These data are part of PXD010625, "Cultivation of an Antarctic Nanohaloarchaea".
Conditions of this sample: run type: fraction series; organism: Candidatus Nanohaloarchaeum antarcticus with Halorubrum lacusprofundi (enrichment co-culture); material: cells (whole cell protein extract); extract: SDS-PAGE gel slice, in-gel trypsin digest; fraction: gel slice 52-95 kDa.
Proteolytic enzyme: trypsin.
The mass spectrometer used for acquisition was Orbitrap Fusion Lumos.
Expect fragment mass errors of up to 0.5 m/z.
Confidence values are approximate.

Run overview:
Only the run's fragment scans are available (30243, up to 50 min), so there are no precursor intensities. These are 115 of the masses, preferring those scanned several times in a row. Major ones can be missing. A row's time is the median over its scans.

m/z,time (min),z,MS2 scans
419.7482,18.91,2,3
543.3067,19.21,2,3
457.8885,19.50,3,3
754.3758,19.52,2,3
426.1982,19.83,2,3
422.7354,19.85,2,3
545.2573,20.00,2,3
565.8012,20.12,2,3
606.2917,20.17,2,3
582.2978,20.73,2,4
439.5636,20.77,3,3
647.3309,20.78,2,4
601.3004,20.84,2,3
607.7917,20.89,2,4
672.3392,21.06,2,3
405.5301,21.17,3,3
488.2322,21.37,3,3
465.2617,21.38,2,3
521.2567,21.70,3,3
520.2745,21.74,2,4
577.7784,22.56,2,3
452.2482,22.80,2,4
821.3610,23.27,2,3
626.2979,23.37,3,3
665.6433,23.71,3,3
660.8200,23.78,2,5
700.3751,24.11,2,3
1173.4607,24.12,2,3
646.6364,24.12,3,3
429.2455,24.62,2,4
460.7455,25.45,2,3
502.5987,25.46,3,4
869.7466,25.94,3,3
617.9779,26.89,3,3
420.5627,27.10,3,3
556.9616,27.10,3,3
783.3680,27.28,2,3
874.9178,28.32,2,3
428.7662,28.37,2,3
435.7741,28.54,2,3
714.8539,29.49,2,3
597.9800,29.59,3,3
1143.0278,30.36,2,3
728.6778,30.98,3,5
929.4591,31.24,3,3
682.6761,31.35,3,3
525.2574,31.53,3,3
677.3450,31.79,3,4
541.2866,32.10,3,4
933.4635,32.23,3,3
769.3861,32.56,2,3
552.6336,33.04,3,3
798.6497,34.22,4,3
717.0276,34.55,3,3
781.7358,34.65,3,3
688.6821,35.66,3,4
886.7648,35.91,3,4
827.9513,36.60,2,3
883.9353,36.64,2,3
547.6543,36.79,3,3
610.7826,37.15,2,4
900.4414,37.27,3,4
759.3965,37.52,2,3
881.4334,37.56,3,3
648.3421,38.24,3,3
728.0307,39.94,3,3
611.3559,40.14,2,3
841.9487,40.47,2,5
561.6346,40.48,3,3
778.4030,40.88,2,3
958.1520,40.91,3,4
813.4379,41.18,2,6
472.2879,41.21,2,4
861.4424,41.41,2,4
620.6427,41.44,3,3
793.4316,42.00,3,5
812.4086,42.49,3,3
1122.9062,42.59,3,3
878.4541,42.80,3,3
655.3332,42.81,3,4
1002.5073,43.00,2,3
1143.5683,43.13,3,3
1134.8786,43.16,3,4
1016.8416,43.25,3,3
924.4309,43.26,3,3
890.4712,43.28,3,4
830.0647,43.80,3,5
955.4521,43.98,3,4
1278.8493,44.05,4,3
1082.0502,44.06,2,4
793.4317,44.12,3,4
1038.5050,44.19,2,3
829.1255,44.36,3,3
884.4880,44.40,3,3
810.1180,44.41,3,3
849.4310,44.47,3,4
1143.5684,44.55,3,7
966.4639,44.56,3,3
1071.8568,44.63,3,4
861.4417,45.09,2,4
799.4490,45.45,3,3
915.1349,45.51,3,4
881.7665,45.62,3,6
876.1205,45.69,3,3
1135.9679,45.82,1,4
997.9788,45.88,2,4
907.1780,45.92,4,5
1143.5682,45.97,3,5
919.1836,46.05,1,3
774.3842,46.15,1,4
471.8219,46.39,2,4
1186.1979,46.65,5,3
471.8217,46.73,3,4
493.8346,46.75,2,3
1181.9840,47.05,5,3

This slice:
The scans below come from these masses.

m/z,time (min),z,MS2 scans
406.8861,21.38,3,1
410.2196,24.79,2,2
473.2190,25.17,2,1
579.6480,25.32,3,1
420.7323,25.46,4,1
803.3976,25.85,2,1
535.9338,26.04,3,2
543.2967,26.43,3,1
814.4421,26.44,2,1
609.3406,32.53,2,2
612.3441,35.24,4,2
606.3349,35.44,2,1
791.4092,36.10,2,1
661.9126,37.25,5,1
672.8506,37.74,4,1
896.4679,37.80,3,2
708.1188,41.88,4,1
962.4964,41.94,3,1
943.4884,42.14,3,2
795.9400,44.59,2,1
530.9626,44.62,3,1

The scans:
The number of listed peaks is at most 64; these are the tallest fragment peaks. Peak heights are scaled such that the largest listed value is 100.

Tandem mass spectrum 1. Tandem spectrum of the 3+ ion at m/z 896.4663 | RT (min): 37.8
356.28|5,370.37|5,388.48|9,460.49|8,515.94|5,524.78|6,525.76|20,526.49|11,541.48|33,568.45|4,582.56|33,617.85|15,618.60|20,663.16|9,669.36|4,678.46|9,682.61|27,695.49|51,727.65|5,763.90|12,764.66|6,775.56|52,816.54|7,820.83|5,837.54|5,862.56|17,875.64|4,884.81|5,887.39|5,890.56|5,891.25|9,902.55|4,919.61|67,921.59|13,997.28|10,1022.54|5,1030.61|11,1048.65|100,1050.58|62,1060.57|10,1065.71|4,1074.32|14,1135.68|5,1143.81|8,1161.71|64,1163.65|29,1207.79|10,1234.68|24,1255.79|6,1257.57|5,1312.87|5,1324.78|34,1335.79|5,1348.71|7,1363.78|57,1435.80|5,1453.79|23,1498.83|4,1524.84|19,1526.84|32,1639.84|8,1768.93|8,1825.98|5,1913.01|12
Fragment ions: 356.28: y3-NH3, 370.37: b3, 388.48: y7++, 460.49: y9++, 524.78: y10++, 525.76: b9++, 541.48: y5, 582.56: b10++, 617.85: b11++, 663.16: y12++, 678.46: y6, 682.61: b12++, 695.49: b6, 727.65: y13++, 763.90: b13++, 775.56: y7, 862.56: y8, 890.56: precursor-H2O+++, 902.55: y9-NH3, 919.61: y9, 921.59: b8, 997.28: y18++, 1022.54: a9, 1030.61: y10-H2O, 1048.65: y10, 1050.58: b9, 1074.32: b19++, 1135.68: a10, 1143.81: y11-H2O, 1161.71: y11, 1163.65: b10, 1207.79: b22++, 1234.68: b11, 1324.78: y12, 1363.78: b12, 1435.80: y13-H2O, 1453.79: y13, 1524.84: y14, 1526.84: b13, 1639.84: b14, 1768.93: b15, 1825.98: b16, 1913.01: b17
Likeliest peptide: NVRPIDPEEIAEYIEGSPHPAVVR (99%)

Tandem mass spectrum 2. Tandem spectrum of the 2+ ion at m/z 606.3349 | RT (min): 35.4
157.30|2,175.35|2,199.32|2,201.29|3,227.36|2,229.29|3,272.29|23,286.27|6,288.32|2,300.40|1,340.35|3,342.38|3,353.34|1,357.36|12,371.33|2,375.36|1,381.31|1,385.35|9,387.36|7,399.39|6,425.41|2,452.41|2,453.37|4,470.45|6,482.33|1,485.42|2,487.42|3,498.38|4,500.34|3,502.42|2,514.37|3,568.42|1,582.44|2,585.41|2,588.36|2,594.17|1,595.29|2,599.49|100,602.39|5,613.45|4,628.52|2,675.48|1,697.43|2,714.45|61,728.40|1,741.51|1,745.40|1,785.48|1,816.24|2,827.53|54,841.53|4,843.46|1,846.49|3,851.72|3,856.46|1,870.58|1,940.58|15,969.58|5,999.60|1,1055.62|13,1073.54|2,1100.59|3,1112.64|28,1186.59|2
Fragment ions: 272.29: b3, 288.32: y2, 357.36: a4, 385.35: b4, 387.36: y3, 470.45: a5, 498.38: b5, 502.42: y4, 582.44: y5-NH3, 599.49: y5, 613.45: b6, 714.45: y6, 827.53: y7, 940.58: y8, 1055.62: y9, 1112.64: y10
Likeliest peptide: VGDLLDPDVLR (99%)

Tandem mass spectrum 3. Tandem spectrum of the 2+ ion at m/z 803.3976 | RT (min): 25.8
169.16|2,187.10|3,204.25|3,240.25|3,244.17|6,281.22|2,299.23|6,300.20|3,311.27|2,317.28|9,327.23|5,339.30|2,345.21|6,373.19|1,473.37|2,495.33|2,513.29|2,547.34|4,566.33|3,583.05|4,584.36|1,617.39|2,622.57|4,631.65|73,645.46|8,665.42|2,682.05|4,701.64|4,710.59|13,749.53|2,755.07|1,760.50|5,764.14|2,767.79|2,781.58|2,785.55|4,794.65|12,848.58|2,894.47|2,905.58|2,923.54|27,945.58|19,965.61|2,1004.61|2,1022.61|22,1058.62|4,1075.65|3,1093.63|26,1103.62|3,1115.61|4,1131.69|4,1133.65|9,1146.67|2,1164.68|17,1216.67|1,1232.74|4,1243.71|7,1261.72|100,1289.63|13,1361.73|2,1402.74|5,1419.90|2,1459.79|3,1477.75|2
Fragment ions: 169.16: b2-H2O, 187.10: b2, 204.25: y2, 244.17: b3, 299.23: y3-H2O, 317.28: y3, 327.23: b4-H2O, 345.21: b4, 495.33: b6-H2O, 513.29: b6, 547.34: y10++, 566.33: b7-H2O, 583.05: y11++, 584.36: b7, 631.65: y12++, 645.46: y6, 665.42: b8-H2O, 682.05: y13++, 710.59: y14++, 760.50: y7, 794.65: precursor-H2O++, 905.58: y8-H2O, 923.54: y8, 1004.61: y9-H2O, 1022.61: y9, 1075.65: y10-H2O, 1093.63: y10, 1164.68: y11, 1243.71: y12-H2O, 1261.72: y12, 1289.63: b13, 1459.79: b15
Likeliest peptide: ADGTPAAVYDRGDLGK (99%)

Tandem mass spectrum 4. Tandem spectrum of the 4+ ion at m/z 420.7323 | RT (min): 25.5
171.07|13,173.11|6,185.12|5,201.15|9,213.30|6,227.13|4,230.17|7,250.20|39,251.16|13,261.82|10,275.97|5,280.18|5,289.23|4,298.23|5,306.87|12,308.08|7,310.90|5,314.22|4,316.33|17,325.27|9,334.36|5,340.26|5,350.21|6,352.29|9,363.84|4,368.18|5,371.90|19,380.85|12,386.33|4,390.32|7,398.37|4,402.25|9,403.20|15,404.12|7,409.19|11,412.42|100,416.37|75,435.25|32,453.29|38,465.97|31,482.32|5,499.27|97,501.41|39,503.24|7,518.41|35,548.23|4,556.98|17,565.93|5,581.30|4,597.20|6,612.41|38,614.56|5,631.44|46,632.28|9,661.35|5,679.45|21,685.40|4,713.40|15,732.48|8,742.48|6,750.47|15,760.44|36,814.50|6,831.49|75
Fragment ions: 227.13: b4++, 316.33: y5++, 352.29: b3, 380.85: y6++, 386.33: y3-H2O, 435.25: b4-H2O, 453.29: b4, 465.97: y8++, 501.41: y9++, 518.41: y4, 556.98: y10-H2O++, 565.93: y10++, 631.44: y5, 632.28: y5 isotope, 661.35: b6-H2O, 679.45: b6, 742.48: y6-H2O, 750.47: b7, 760.44: y6, 814.50: y7-NH3, 831.49: y7
Likeliest peptide: LHTTPEAVAELNTRK (99%)

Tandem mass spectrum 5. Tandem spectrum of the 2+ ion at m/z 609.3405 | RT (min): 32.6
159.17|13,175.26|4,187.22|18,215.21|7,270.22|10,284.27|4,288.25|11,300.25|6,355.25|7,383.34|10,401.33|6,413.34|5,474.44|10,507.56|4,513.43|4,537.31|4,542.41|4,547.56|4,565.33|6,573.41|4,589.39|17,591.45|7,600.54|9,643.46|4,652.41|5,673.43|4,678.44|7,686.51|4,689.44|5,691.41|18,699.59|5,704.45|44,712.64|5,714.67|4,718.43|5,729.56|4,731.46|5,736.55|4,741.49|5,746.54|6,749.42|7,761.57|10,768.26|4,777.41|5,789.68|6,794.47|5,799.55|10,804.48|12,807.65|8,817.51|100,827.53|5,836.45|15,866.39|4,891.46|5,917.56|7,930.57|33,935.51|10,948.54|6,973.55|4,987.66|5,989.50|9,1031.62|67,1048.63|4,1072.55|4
Fragment ions: 159.17: a2, 175.26: y1, 187.22: b2, 270.22: b3-H2O, 288.25: b3, 383.34: b4-H2O, 401.33: b4, 474.44: y4, 589.39: y5, 600.54: precursor-H2O++, 686.51: y6-H2O, 704.45: y6, 799.55: y7-H2O, 817.51: y7, 930.57: y8, 1031.62: y9
Likeliest peptide: SVTIIDDSIVR (85%); SVTLIDDSIVR (15%)
Leucine and isoleucine cannot be told apart here.

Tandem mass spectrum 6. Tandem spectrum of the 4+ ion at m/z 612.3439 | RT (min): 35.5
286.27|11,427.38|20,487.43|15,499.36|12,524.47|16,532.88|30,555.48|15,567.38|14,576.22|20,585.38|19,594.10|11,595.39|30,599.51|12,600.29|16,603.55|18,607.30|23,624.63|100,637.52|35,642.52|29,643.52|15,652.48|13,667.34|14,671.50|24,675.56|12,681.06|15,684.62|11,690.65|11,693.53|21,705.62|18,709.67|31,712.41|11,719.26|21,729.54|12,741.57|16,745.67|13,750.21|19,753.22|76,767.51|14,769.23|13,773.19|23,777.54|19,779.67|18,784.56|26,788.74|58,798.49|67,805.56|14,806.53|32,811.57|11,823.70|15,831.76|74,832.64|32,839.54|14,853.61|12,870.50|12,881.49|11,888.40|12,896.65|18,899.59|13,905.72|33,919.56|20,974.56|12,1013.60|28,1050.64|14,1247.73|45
Fragment ions: 286.27: a3, 427.38: b4, 487.43: y4, 524.47: b5, 624.63: y11++, 637.52: b6, 671.50: y6, 681.06: y12++, 709.67: y13++, 753.22: y14++, 767.51: b7-NH3 or y7-NH3, 784.56: y7 or b7, 788.74: y15++, 831.76: b16++ or y16++, 853.61: b8-H2O, 899.59: y8, 905.72: y17++, 1013.60: y9, 1247.73: y11
Likeliest peptide: GQKLPIFSASGLPHNDLALQIAR (99%)

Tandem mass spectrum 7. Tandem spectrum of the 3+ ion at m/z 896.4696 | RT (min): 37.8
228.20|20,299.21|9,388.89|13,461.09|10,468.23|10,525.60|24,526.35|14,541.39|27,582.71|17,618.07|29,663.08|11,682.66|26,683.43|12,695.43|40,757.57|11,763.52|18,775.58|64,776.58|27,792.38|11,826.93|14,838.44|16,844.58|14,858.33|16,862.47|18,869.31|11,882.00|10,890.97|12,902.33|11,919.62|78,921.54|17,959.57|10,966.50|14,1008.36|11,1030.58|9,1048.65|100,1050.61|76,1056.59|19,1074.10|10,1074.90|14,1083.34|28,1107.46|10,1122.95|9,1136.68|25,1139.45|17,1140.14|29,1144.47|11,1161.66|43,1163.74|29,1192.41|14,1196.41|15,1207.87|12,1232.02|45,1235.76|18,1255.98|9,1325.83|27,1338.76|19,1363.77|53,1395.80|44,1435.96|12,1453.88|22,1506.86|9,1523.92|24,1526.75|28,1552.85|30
Same precursor as scan 1 and at about the same time. Shared peaks include scan 1's y5, y7, y8, y9, y10, y11, y12++ and y13.
Fragment ions: 541.39: y5, 618.07: b11++, 663.08: y12++, 682.66: b12++, 695.43: b6, 757.57: y7-H2O, 775.58: y7, 776.58: y7 isotope, 792.38: b7, 844.58: y8-H2O, 862.47: y8, 919.62: y9, 921.54: b8, 1048.65: y10, 1050.61: b9, 1074.10: b19++, 1122.95: b20++, 1161.66: y11, 1163.74: b10, 1207.87: b22++, 1363.77: b12, 1453.88: y13, 1506.86: y14-H2O, 1526.75: b13
Likeliest peptide: NVRPIDPEEIAEYIEGSPHPAVVR (90%)

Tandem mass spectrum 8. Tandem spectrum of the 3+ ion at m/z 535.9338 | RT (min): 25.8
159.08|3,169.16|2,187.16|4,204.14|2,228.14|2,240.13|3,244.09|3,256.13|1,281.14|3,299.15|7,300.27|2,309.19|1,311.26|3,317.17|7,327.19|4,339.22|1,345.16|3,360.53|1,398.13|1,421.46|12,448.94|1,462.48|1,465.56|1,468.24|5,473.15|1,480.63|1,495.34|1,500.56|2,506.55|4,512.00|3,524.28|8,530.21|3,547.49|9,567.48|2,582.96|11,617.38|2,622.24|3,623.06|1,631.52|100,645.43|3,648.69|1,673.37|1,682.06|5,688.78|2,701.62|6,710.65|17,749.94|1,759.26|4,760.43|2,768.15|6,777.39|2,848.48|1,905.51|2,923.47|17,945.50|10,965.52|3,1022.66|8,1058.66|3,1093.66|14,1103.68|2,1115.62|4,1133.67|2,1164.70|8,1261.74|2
Same neutral mass as scan 3, in a different charge state and at about the same time. Shared peaks include scan 3's y10, y10++, y11, y11++, y12, y12++, y13++ and y14++.
Fragment ions: 169.16: b2-H2O, 187.16: b2, 244.09: b3, 327.19: b4-H2O, 345.16: b4, 421.46: y12+++, 512.00: y9++, 530.21: precursor-H2O+++, 547.49: y10++, 582.96: y11++, 631.52: y12++, 682.06: y13++, 710.65: y14++, 768.15: y15++, 905.51: y8-H2O, 923.47: y8, 1022.66: y9, 1093.66: y10, 1164.70: y11, 1261.74: y12
Likeliest peptide: ADGTPAAVYDRGDLGK (99%)

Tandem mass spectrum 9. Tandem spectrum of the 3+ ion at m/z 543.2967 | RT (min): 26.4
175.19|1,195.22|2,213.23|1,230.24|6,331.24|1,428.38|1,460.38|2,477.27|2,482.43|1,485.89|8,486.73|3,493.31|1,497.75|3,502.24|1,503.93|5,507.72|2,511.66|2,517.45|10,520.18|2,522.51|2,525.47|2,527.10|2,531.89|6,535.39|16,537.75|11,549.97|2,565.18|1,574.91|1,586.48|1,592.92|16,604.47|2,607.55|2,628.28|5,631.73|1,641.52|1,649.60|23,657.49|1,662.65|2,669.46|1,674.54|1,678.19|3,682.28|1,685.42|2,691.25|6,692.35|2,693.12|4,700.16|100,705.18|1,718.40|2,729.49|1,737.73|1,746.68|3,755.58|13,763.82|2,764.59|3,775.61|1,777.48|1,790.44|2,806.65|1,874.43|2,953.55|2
Fragment ions: 230.24: b2, 485.89: y8++, 535.39: y9++, 592.92: y10++, 649.60: y11++, 700.16: y12++, 755.58: b7 or y13-NH3++, 953.55: y8-NH3
Likeliest peptide: TQTLDVPRQEAITR (70%); TQTIDVPRQEAITR (30%)
Leucine and isoleucine cannot be told apart here.

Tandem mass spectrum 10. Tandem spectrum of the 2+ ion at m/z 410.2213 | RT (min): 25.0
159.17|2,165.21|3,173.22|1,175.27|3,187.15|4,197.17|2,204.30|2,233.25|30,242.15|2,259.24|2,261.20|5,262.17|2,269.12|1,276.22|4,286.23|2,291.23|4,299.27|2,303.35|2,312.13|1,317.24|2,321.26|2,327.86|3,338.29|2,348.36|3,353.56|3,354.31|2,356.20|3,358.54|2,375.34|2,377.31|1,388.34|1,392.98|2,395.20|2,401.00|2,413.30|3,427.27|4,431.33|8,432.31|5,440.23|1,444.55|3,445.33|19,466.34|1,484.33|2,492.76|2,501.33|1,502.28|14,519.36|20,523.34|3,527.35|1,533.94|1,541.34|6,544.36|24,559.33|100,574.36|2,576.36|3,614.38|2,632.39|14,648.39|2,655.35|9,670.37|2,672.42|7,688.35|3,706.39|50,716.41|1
Fragment ions: 187.15: y2-NH3, 204.30: y2, 233.25: a2, 261.20: b2, 291.23: y3, 348.36: y4, 375.34: b4, 427.27: y5-H2O, 445.33: y5, 484.33: y6-H2O, 502.28: y6, 541.34: y7-H2O, 559.33: y7, 655.35: b8-H2O, 688.35: y8-H2O, 706.39: y8
Likeliest peptide: LFGGPGSGK (98%)

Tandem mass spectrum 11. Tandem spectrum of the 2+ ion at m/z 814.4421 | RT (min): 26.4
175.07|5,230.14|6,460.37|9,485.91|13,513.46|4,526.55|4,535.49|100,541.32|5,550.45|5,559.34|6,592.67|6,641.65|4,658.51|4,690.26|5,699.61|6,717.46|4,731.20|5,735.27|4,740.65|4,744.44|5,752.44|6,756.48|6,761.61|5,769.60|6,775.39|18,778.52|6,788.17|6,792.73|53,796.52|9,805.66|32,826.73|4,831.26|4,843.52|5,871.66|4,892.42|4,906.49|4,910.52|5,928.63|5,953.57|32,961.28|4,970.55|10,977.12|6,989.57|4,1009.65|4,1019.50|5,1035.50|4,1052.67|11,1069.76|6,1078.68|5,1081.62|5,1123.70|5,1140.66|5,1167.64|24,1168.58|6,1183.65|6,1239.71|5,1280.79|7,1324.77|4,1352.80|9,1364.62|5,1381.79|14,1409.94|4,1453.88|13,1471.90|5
Fragment ions: 175.07: y1, 230.14: b2, 460.37: y4, 485.91: y8++, 535.49: y9++, 541.32: b5-H2O, 559.34: b5, 658.51: b6, 717.46: y6, 805.66: precursor-H2O++, 953.57: y8-NH3, 970.55: y8, 1052.67: y9-NH3, 1069.76: y9, 1140.66: a10, 1167.64: y10-NH3, 1239.71: b11, 1280.79: y11-NH3, 1324.77: a12, 1352.80: b12, 1381.79: y12-NH3, 1453.88: b13
Likeliest peptide: TQTLDVPRQEAITR (70%); TQTIDVPRQEAITR (30%)
Leucine and isoleucine cannot be told apart here.

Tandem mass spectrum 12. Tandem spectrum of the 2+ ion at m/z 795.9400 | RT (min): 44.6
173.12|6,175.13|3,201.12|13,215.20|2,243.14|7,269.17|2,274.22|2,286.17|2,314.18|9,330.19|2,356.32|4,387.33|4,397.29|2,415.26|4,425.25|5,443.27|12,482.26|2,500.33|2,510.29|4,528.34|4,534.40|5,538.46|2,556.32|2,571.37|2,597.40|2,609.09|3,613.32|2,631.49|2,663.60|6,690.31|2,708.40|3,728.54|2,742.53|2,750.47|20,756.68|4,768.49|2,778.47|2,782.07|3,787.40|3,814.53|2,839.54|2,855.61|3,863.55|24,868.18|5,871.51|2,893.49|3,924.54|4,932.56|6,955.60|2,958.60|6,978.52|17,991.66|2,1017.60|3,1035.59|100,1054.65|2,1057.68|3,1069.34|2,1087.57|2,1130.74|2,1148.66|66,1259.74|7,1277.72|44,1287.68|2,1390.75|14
Fragment ions: 173.12: a2, 175.13: y1, 201.12: b2, 274.22: y2, 286.17: a3, 314.18: b3, 387.33: y3, 415.26: a4, 425.25: b4-H2O, 443.27: b4, 528.34: a5, 534.40: y4, 538.46: b5-H2O, 556.32: b5, 613.32: b6, 728.54: b7, 750.47: y6, 863.55: y7, 978.52: y8, 1017.60: y9-H2O, 1035.59: y9, 1057.68: b10, 1130.74: y10-H2O, 1148.66: y10, 1259.74: y11-H2O, 1277.72: y11, 1390.75: y12
Likeliest peptide: SLLELGDLSEFLVR (99%)

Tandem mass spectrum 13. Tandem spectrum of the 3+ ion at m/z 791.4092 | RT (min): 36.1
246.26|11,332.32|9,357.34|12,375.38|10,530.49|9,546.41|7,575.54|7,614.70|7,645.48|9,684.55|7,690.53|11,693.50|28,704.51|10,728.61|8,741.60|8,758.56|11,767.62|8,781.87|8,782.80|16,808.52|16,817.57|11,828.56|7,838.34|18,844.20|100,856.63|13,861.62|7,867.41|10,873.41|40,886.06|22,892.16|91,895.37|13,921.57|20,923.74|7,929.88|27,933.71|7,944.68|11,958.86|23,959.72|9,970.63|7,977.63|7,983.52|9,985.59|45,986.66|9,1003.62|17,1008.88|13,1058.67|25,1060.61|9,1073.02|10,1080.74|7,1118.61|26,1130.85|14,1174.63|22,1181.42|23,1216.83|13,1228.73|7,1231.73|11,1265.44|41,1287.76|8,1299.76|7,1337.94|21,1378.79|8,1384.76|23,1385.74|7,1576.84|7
Fragment ions: nothing assigned
Likeliest peptide: unknown

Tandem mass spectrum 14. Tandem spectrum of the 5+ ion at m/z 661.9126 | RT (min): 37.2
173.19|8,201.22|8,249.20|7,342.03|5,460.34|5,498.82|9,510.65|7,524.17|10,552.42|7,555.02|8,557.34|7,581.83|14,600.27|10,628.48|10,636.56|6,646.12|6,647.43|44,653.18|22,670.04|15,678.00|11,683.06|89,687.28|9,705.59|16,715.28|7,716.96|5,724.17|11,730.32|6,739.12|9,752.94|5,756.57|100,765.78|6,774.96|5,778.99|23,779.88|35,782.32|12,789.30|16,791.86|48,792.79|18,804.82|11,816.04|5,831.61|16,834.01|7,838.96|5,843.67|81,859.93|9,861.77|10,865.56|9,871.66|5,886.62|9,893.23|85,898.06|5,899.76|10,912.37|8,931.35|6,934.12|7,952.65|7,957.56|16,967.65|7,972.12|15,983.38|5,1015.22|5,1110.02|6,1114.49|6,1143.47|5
Fragment ions: nothing assigned
Likeliest peptide: no confident match

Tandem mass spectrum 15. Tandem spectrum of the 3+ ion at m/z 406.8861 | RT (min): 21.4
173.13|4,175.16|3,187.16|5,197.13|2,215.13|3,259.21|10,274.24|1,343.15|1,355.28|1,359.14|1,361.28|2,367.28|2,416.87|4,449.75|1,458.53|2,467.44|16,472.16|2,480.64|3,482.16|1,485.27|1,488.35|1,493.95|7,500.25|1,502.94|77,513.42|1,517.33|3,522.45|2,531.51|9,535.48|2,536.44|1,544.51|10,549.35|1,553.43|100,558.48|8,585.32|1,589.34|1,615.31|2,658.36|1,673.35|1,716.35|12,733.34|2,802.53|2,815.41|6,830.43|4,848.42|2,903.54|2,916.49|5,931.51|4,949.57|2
Fragment ions: 175.16: y1, 187.16: a2, 215.13: b2, 259.21: y4++, 416.87: y7++, 467.44: y8++, 493.95: y9-H2O++, 502.94: y9++, 517.33: y4, 544.51: y10-H2O++, 553.43: y10++, 615.31: y5-NH3, 716.35: y6-NH3, 815.41: y7-NH3, 916.49: y8-NH3
Likeliest peptide: ITATVTDRGER (99%)

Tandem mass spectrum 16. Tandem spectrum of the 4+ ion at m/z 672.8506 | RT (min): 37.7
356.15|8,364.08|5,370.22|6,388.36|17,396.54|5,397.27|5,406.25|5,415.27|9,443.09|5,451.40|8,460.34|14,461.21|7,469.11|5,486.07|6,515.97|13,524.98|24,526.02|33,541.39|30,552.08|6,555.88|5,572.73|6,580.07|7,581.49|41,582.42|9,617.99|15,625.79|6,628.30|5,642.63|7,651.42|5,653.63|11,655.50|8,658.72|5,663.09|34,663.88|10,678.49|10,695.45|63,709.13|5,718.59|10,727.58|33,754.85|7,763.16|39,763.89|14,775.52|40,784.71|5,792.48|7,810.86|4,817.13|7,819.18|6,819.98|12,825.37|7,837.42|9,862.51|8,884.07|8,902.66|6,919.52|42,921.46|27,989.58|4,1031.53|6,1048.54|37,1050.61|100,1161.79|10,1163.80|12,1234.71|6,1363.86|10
Fragment ions: 370.22: b3, 388.36: y7++, 460.34: y9++, 524.98: y10++, 526.02: b9++, 541.39: y5, 581.49: y11++, 617.99: b11++, 663.09: y12++, 678.49: y6, 695.45: b6, 718.59: y13-H2O++, 727.58: y13++, 763.16: y14++, 763.89: b13++, 775.52: y7, 792.48: b7, 862.51: y8, 884.07: y16++, 919.52: y9, 921.46: b8, 1031.53: y10-NH3, 1048.54: y10, 1050.61: b9, 1161.79: y11, 1163.80: b10, 1234.71: b11, 1363.86: b12
Likeliest peptide: NVRPIDPEEIAEYIEGSPHPAVVR picked at isotope +1 (99%)

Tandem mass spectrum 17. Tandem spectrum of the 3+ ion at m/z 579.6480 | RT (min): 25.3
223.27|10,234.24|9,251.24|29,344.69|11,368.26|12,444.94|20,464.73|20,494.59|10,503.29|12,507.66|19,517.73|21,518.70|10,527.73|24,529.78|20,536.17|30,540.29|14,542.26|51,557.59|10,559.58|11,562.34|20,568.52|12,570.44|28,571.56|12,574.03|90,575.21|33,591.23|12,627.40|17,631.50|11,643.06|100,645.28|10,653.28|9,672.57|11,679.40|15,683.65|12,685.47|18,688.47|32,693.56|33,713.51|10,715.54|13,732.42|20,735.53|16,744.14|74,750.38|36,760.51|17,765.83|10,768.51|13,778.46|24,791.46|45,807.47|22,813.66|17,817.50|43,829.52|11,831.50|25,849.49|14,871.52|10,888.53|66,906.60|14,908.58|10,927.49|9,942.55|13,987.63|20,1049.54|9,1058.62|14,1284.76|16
Fragment ions: nothing assigned
Likeliest peptide: no reliable match

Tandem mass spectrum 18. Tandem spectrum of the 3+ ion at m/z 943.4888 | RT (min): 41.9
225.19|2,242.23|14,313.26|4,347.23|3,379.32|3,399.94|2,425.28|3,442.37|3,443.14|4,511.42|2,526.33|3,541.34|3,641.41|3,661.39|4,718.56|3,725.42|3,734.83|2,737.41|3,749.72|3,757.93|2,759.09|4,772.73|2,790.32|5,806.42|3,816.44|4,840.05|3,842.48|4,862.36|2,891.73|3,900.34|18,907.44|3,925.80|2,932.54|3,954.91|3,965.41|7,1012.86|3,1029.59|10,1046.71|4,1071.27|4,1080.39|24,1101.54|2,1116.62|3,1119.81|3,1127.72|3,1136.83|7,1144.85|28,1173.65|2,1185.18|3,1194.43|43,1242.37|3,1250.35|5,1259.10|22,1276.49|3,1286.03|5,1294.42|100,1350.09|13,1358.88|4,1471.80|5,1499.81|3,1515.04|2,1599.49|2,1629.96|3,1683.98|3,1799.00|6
Fragment ions: 225.19: b2-NH3, 242.23: b2, 313.26: b3, 347.23: y3, 425.28: b4-NH3, 442.37: b4, 541.34: b5, 661.39: y6, 907.44: b16++, 1029.59: b9, 1071.27: y19-H2O++, 1080.39: y19++, 1116.62: y10, 1144.85: y20++, 1185.18: y21-H2O++, 1194.43: y21++, 1259.10: y22++, 1294.42: y23++, 1350.09: y24-NH3++, 1358.88: y12, 1515.04: y13, 1629.96: y14
Likeliest peptide: IQAEVETEEGIDRIETLIQNAETVK (99%)

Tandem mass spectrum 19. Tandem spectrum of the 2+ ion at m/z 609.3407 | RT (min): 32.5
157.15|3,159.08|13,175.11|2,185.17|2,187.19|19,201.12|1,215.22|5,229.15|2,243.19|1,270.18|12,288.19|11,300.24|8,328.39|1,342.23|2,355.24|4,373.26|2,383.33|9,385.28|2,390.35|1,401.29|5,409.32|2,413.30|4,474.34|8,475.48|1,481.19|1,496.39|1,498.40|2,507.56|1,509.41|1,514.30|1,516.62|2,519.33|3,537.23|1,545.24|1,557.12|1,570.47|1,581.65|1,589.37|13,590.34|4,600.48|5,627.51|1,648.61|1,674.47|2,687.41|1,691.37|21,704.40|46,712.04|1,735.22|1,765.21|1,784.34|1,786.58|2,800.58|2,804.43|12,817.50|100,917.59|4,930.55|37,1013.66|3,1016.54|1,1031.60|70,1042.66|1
The same precursor as scan 5 and at about the same time. Recurring here: scan 5's b4, y1, y4, y5, y6, y7, y8 and y9.
Fragment ions: 157.15: y1-H2O, 159.08: a2, 175.11: y1, 187.19: b2, 270.18: b3-H2O, 288.19: b3, 373.26: a4, 383.33: b4-H2O, 401.29: b4, 474.34: y4, 475.48: y4 isotope, 589.37: y5, 590.34: y5 isotope, 600.48: precursor-H2O++, 704.40: y6, 800.58: y7-NH3, 817.50: y7, 930.55: y8, 1013.66: y9-H2O, 1031.60: y9
Likeliest peptide: SVTIIDDSIVR (85%); SVTLIDDSIVR (15%)
Leucine and isoleucine cannot be told apart here.

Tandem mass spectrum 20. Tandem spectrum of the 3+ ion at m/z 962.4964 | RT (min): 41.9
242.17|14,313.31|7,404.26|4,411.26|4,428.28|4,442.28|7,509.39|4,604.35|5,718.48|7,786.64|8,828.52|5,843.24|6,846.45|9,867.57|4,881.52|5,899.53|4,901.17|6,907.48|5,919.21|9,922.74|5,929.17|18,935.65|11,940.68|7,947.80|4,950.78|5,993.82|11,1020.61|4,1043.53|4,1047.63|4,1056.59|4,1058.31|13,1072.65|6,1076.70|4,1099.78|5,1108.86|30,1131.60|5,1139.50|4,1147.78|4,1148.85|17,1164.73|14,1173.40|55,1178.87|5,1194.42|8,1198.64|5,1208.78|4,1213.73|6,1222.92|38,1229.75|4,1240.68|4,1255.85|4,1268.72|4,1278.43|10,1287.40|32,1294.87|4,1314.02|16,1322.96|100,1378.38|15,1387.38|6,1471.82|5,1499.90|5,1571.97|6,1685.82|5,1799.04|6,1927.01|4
Fragment ions: 242.17: b2, 313.31: b3, 442.28: b4, 604.35: y5, 718.48: y6, 786.64: y13++, 828.52: y7-H2O, 846.45: y7, 907.48: b16++, 919.21: y24-H2O+++ or y24-NH3+++, 929.17: y16++, 993.82: y17++, 1020.61: b18++, 1058.31: y18++, 1072.65: y9, 1099.78: y19-H2O++, 1108.86: y19++, 1173.40: y20++, 1213.73: y21-H2O++, 1222.92: y21++, 1278.43: y22-H2O++, 1287.40: y22++, 1314.02: y23-H2O++ or y23-NH3++, 1322.96: y23++, 1378.38: y24-NH3++, 1571.97: y13, 1927.01: b17
Likeliest peptide: IQAEVETEEGIDRIETLIQNAE[Carbamidomethyl]TVK (40%); IQAEVETEEGIDRIETLIQNAETVK[Carbamidomethyl] (15%)
Same sequence; the site is what is uncertain.

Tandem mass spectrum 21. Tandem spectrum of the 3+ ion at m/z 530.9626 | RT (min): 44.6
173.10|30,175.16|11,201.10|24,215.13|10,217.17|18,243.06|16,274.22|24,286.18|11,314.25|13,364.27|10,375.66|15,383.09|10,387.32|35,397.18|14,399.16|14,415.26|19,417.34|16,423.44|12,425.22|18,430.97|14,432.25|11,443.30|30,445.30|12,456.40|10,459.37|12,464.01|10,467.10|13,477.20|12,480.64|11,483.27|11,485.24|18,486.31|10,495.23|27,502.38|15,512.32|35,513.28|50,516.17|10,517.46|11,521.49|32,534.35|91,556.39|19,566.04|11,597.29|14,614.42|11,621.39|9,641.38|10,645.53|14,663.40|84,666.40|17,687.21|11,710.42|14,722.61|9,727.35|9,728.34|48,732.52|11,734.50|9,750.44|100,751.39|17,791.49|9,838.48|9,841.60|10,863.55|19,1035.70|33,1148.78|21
The same neutral mass as scan 12, in a different charge state and at about the same time. The peaks in common include scan 12's y1, y2, y3, y4, y6, y7, y9 and y10.
Fragment ions: 175.16: y1, 201.10: b2, 274.22: y2, 286.18: a3, 314.25: b3, 387.32: y3, 415.26: a4, 432.25: y7++, 443.30: b4, 534.35: y4, 556.39: b5, 663.40: y5, 710.42: b7-H2O, 728.34: b7, 750.44: y6, 751.39: y6 isotope, 841.60: b8, 863.55: y7, 1035.70: y9, 1148.78: y10
Likeliest peptide: SLLELGDLSEFLVR (99%)

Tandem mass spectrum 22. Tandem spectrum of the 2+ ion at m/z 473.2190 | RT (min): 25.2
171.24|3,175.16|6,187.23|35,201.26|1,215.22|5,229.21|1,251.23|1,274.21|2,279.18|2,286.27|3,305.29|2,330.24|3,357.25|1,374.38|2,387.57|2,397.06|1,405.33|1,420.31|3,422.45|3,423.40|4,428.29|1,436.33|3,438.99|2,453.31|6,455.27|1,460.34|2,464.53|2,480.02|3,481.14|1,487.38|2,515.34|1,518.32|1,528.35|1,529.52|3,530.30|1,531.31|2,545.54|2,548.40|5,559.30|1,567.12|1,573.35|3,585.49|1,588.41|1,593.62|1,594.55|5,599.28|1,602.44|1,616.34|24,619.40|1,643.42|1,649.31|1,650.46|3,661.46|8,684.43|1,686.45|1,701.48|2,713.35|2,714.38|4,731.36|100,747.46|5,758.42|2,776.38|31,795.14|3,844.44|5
Fragment ions: 175.16: y1, 187.23: a2, 215.22: b2, 330.24: b3, 436.33: y3-NH3, 453.31: y3, 616.34: y4, 713.35: y5-H2O, 714.38: y5-NH3, 731.36: y5, 844.44: y6
Likeliest peptide: TIDYYDR (99%)

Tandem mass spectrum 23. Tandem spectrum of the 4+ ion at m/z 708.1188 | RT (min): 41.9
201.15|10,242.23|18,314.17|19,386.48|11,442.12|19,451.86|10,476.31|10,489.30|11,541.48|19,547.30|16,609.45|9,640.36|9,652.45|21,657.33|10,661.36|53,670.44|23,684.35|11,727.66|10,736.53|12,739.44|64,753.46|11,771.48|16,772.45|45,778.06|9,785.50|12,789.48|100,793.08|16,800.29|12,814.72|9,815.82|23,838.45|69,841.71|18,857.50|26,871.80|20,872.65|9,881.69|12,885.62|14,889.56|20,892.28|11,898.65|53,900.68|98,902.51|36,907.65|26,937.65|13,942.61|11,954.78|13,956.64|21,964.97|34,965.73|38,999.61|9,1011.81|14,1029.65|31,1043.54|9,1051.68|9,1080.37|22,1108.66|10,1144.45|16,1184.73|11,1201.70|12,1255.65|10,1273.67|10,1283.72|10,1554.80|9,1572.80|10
Fragment ions: 242.23: b2, 442.12: b4, 451.86: y8++, 476.31: y4, 541.48: b5, 547.30: y5, 652.45: b6-H2O, 661.36: y6, 670.44: b6, 753.46: b7-H2O, 771.48: b7, 772.45: y7-NH3, 789.48: y7, 815.82: y14++, 885.62: y8-NH3, 898.65: b16-H2O++, 900.68: y16++, 902.51: y8, 907.65: b16++, 964.97: y17++, 1011.81: b18-H2O++, 1029.65: y18++ or b9, 1080.37: y19++
Likeliest peptide: IQAEVETEEGIDRIETLIQNAETVK picked at isotope +1 (99%)

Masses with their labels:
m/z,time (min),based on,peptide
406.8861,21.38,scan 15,ITATVTDRGER
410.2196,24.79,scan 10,LFGGPGSGK
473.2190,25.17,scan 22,TIDYYDR
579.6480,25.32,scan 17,unassigned
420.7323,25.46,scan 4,LHTTPEAVAELNTRK
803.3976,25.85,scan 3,ADGTPAAVYDRGDLGK
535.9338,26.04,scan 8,ADGTPAAVYDRGDLGK
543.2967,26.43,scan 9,TQTLDVPRQEAITR (I or L uncertain)
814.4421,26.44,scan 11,TQTLDVPRQEAITR (I or L uncertain)
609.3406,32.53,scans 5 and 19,SVTIIDDSIVR
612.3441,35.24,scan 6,GQKLPIFSASGLPHNDLALQIAR
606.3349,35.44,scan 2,VGDLLDPDVLR
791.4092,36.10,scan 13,unassigned
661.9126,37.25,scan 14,unassigned
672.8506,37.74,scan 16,NVRPIDPEEIAEYIEGSPHPAVVR picked at isotope +1
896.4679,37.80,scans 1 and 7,NVRPIDPEEIAEYIEGSPHPAVVR
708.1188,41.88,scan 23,IQAEVETEEGIDRIETLIQNAETVK picked at isotope +1
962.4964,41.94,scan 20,IQAEVETEEGIDRIETLIQNAE[Carbamidomethyl]TVK (only a guess)
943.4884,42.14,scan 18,IQAEVETEEGIDRIETLIQNAETVK
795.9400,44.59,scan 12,SLLELGDLSEFLVR
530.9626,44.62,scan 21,SLLELGDLSEFLVR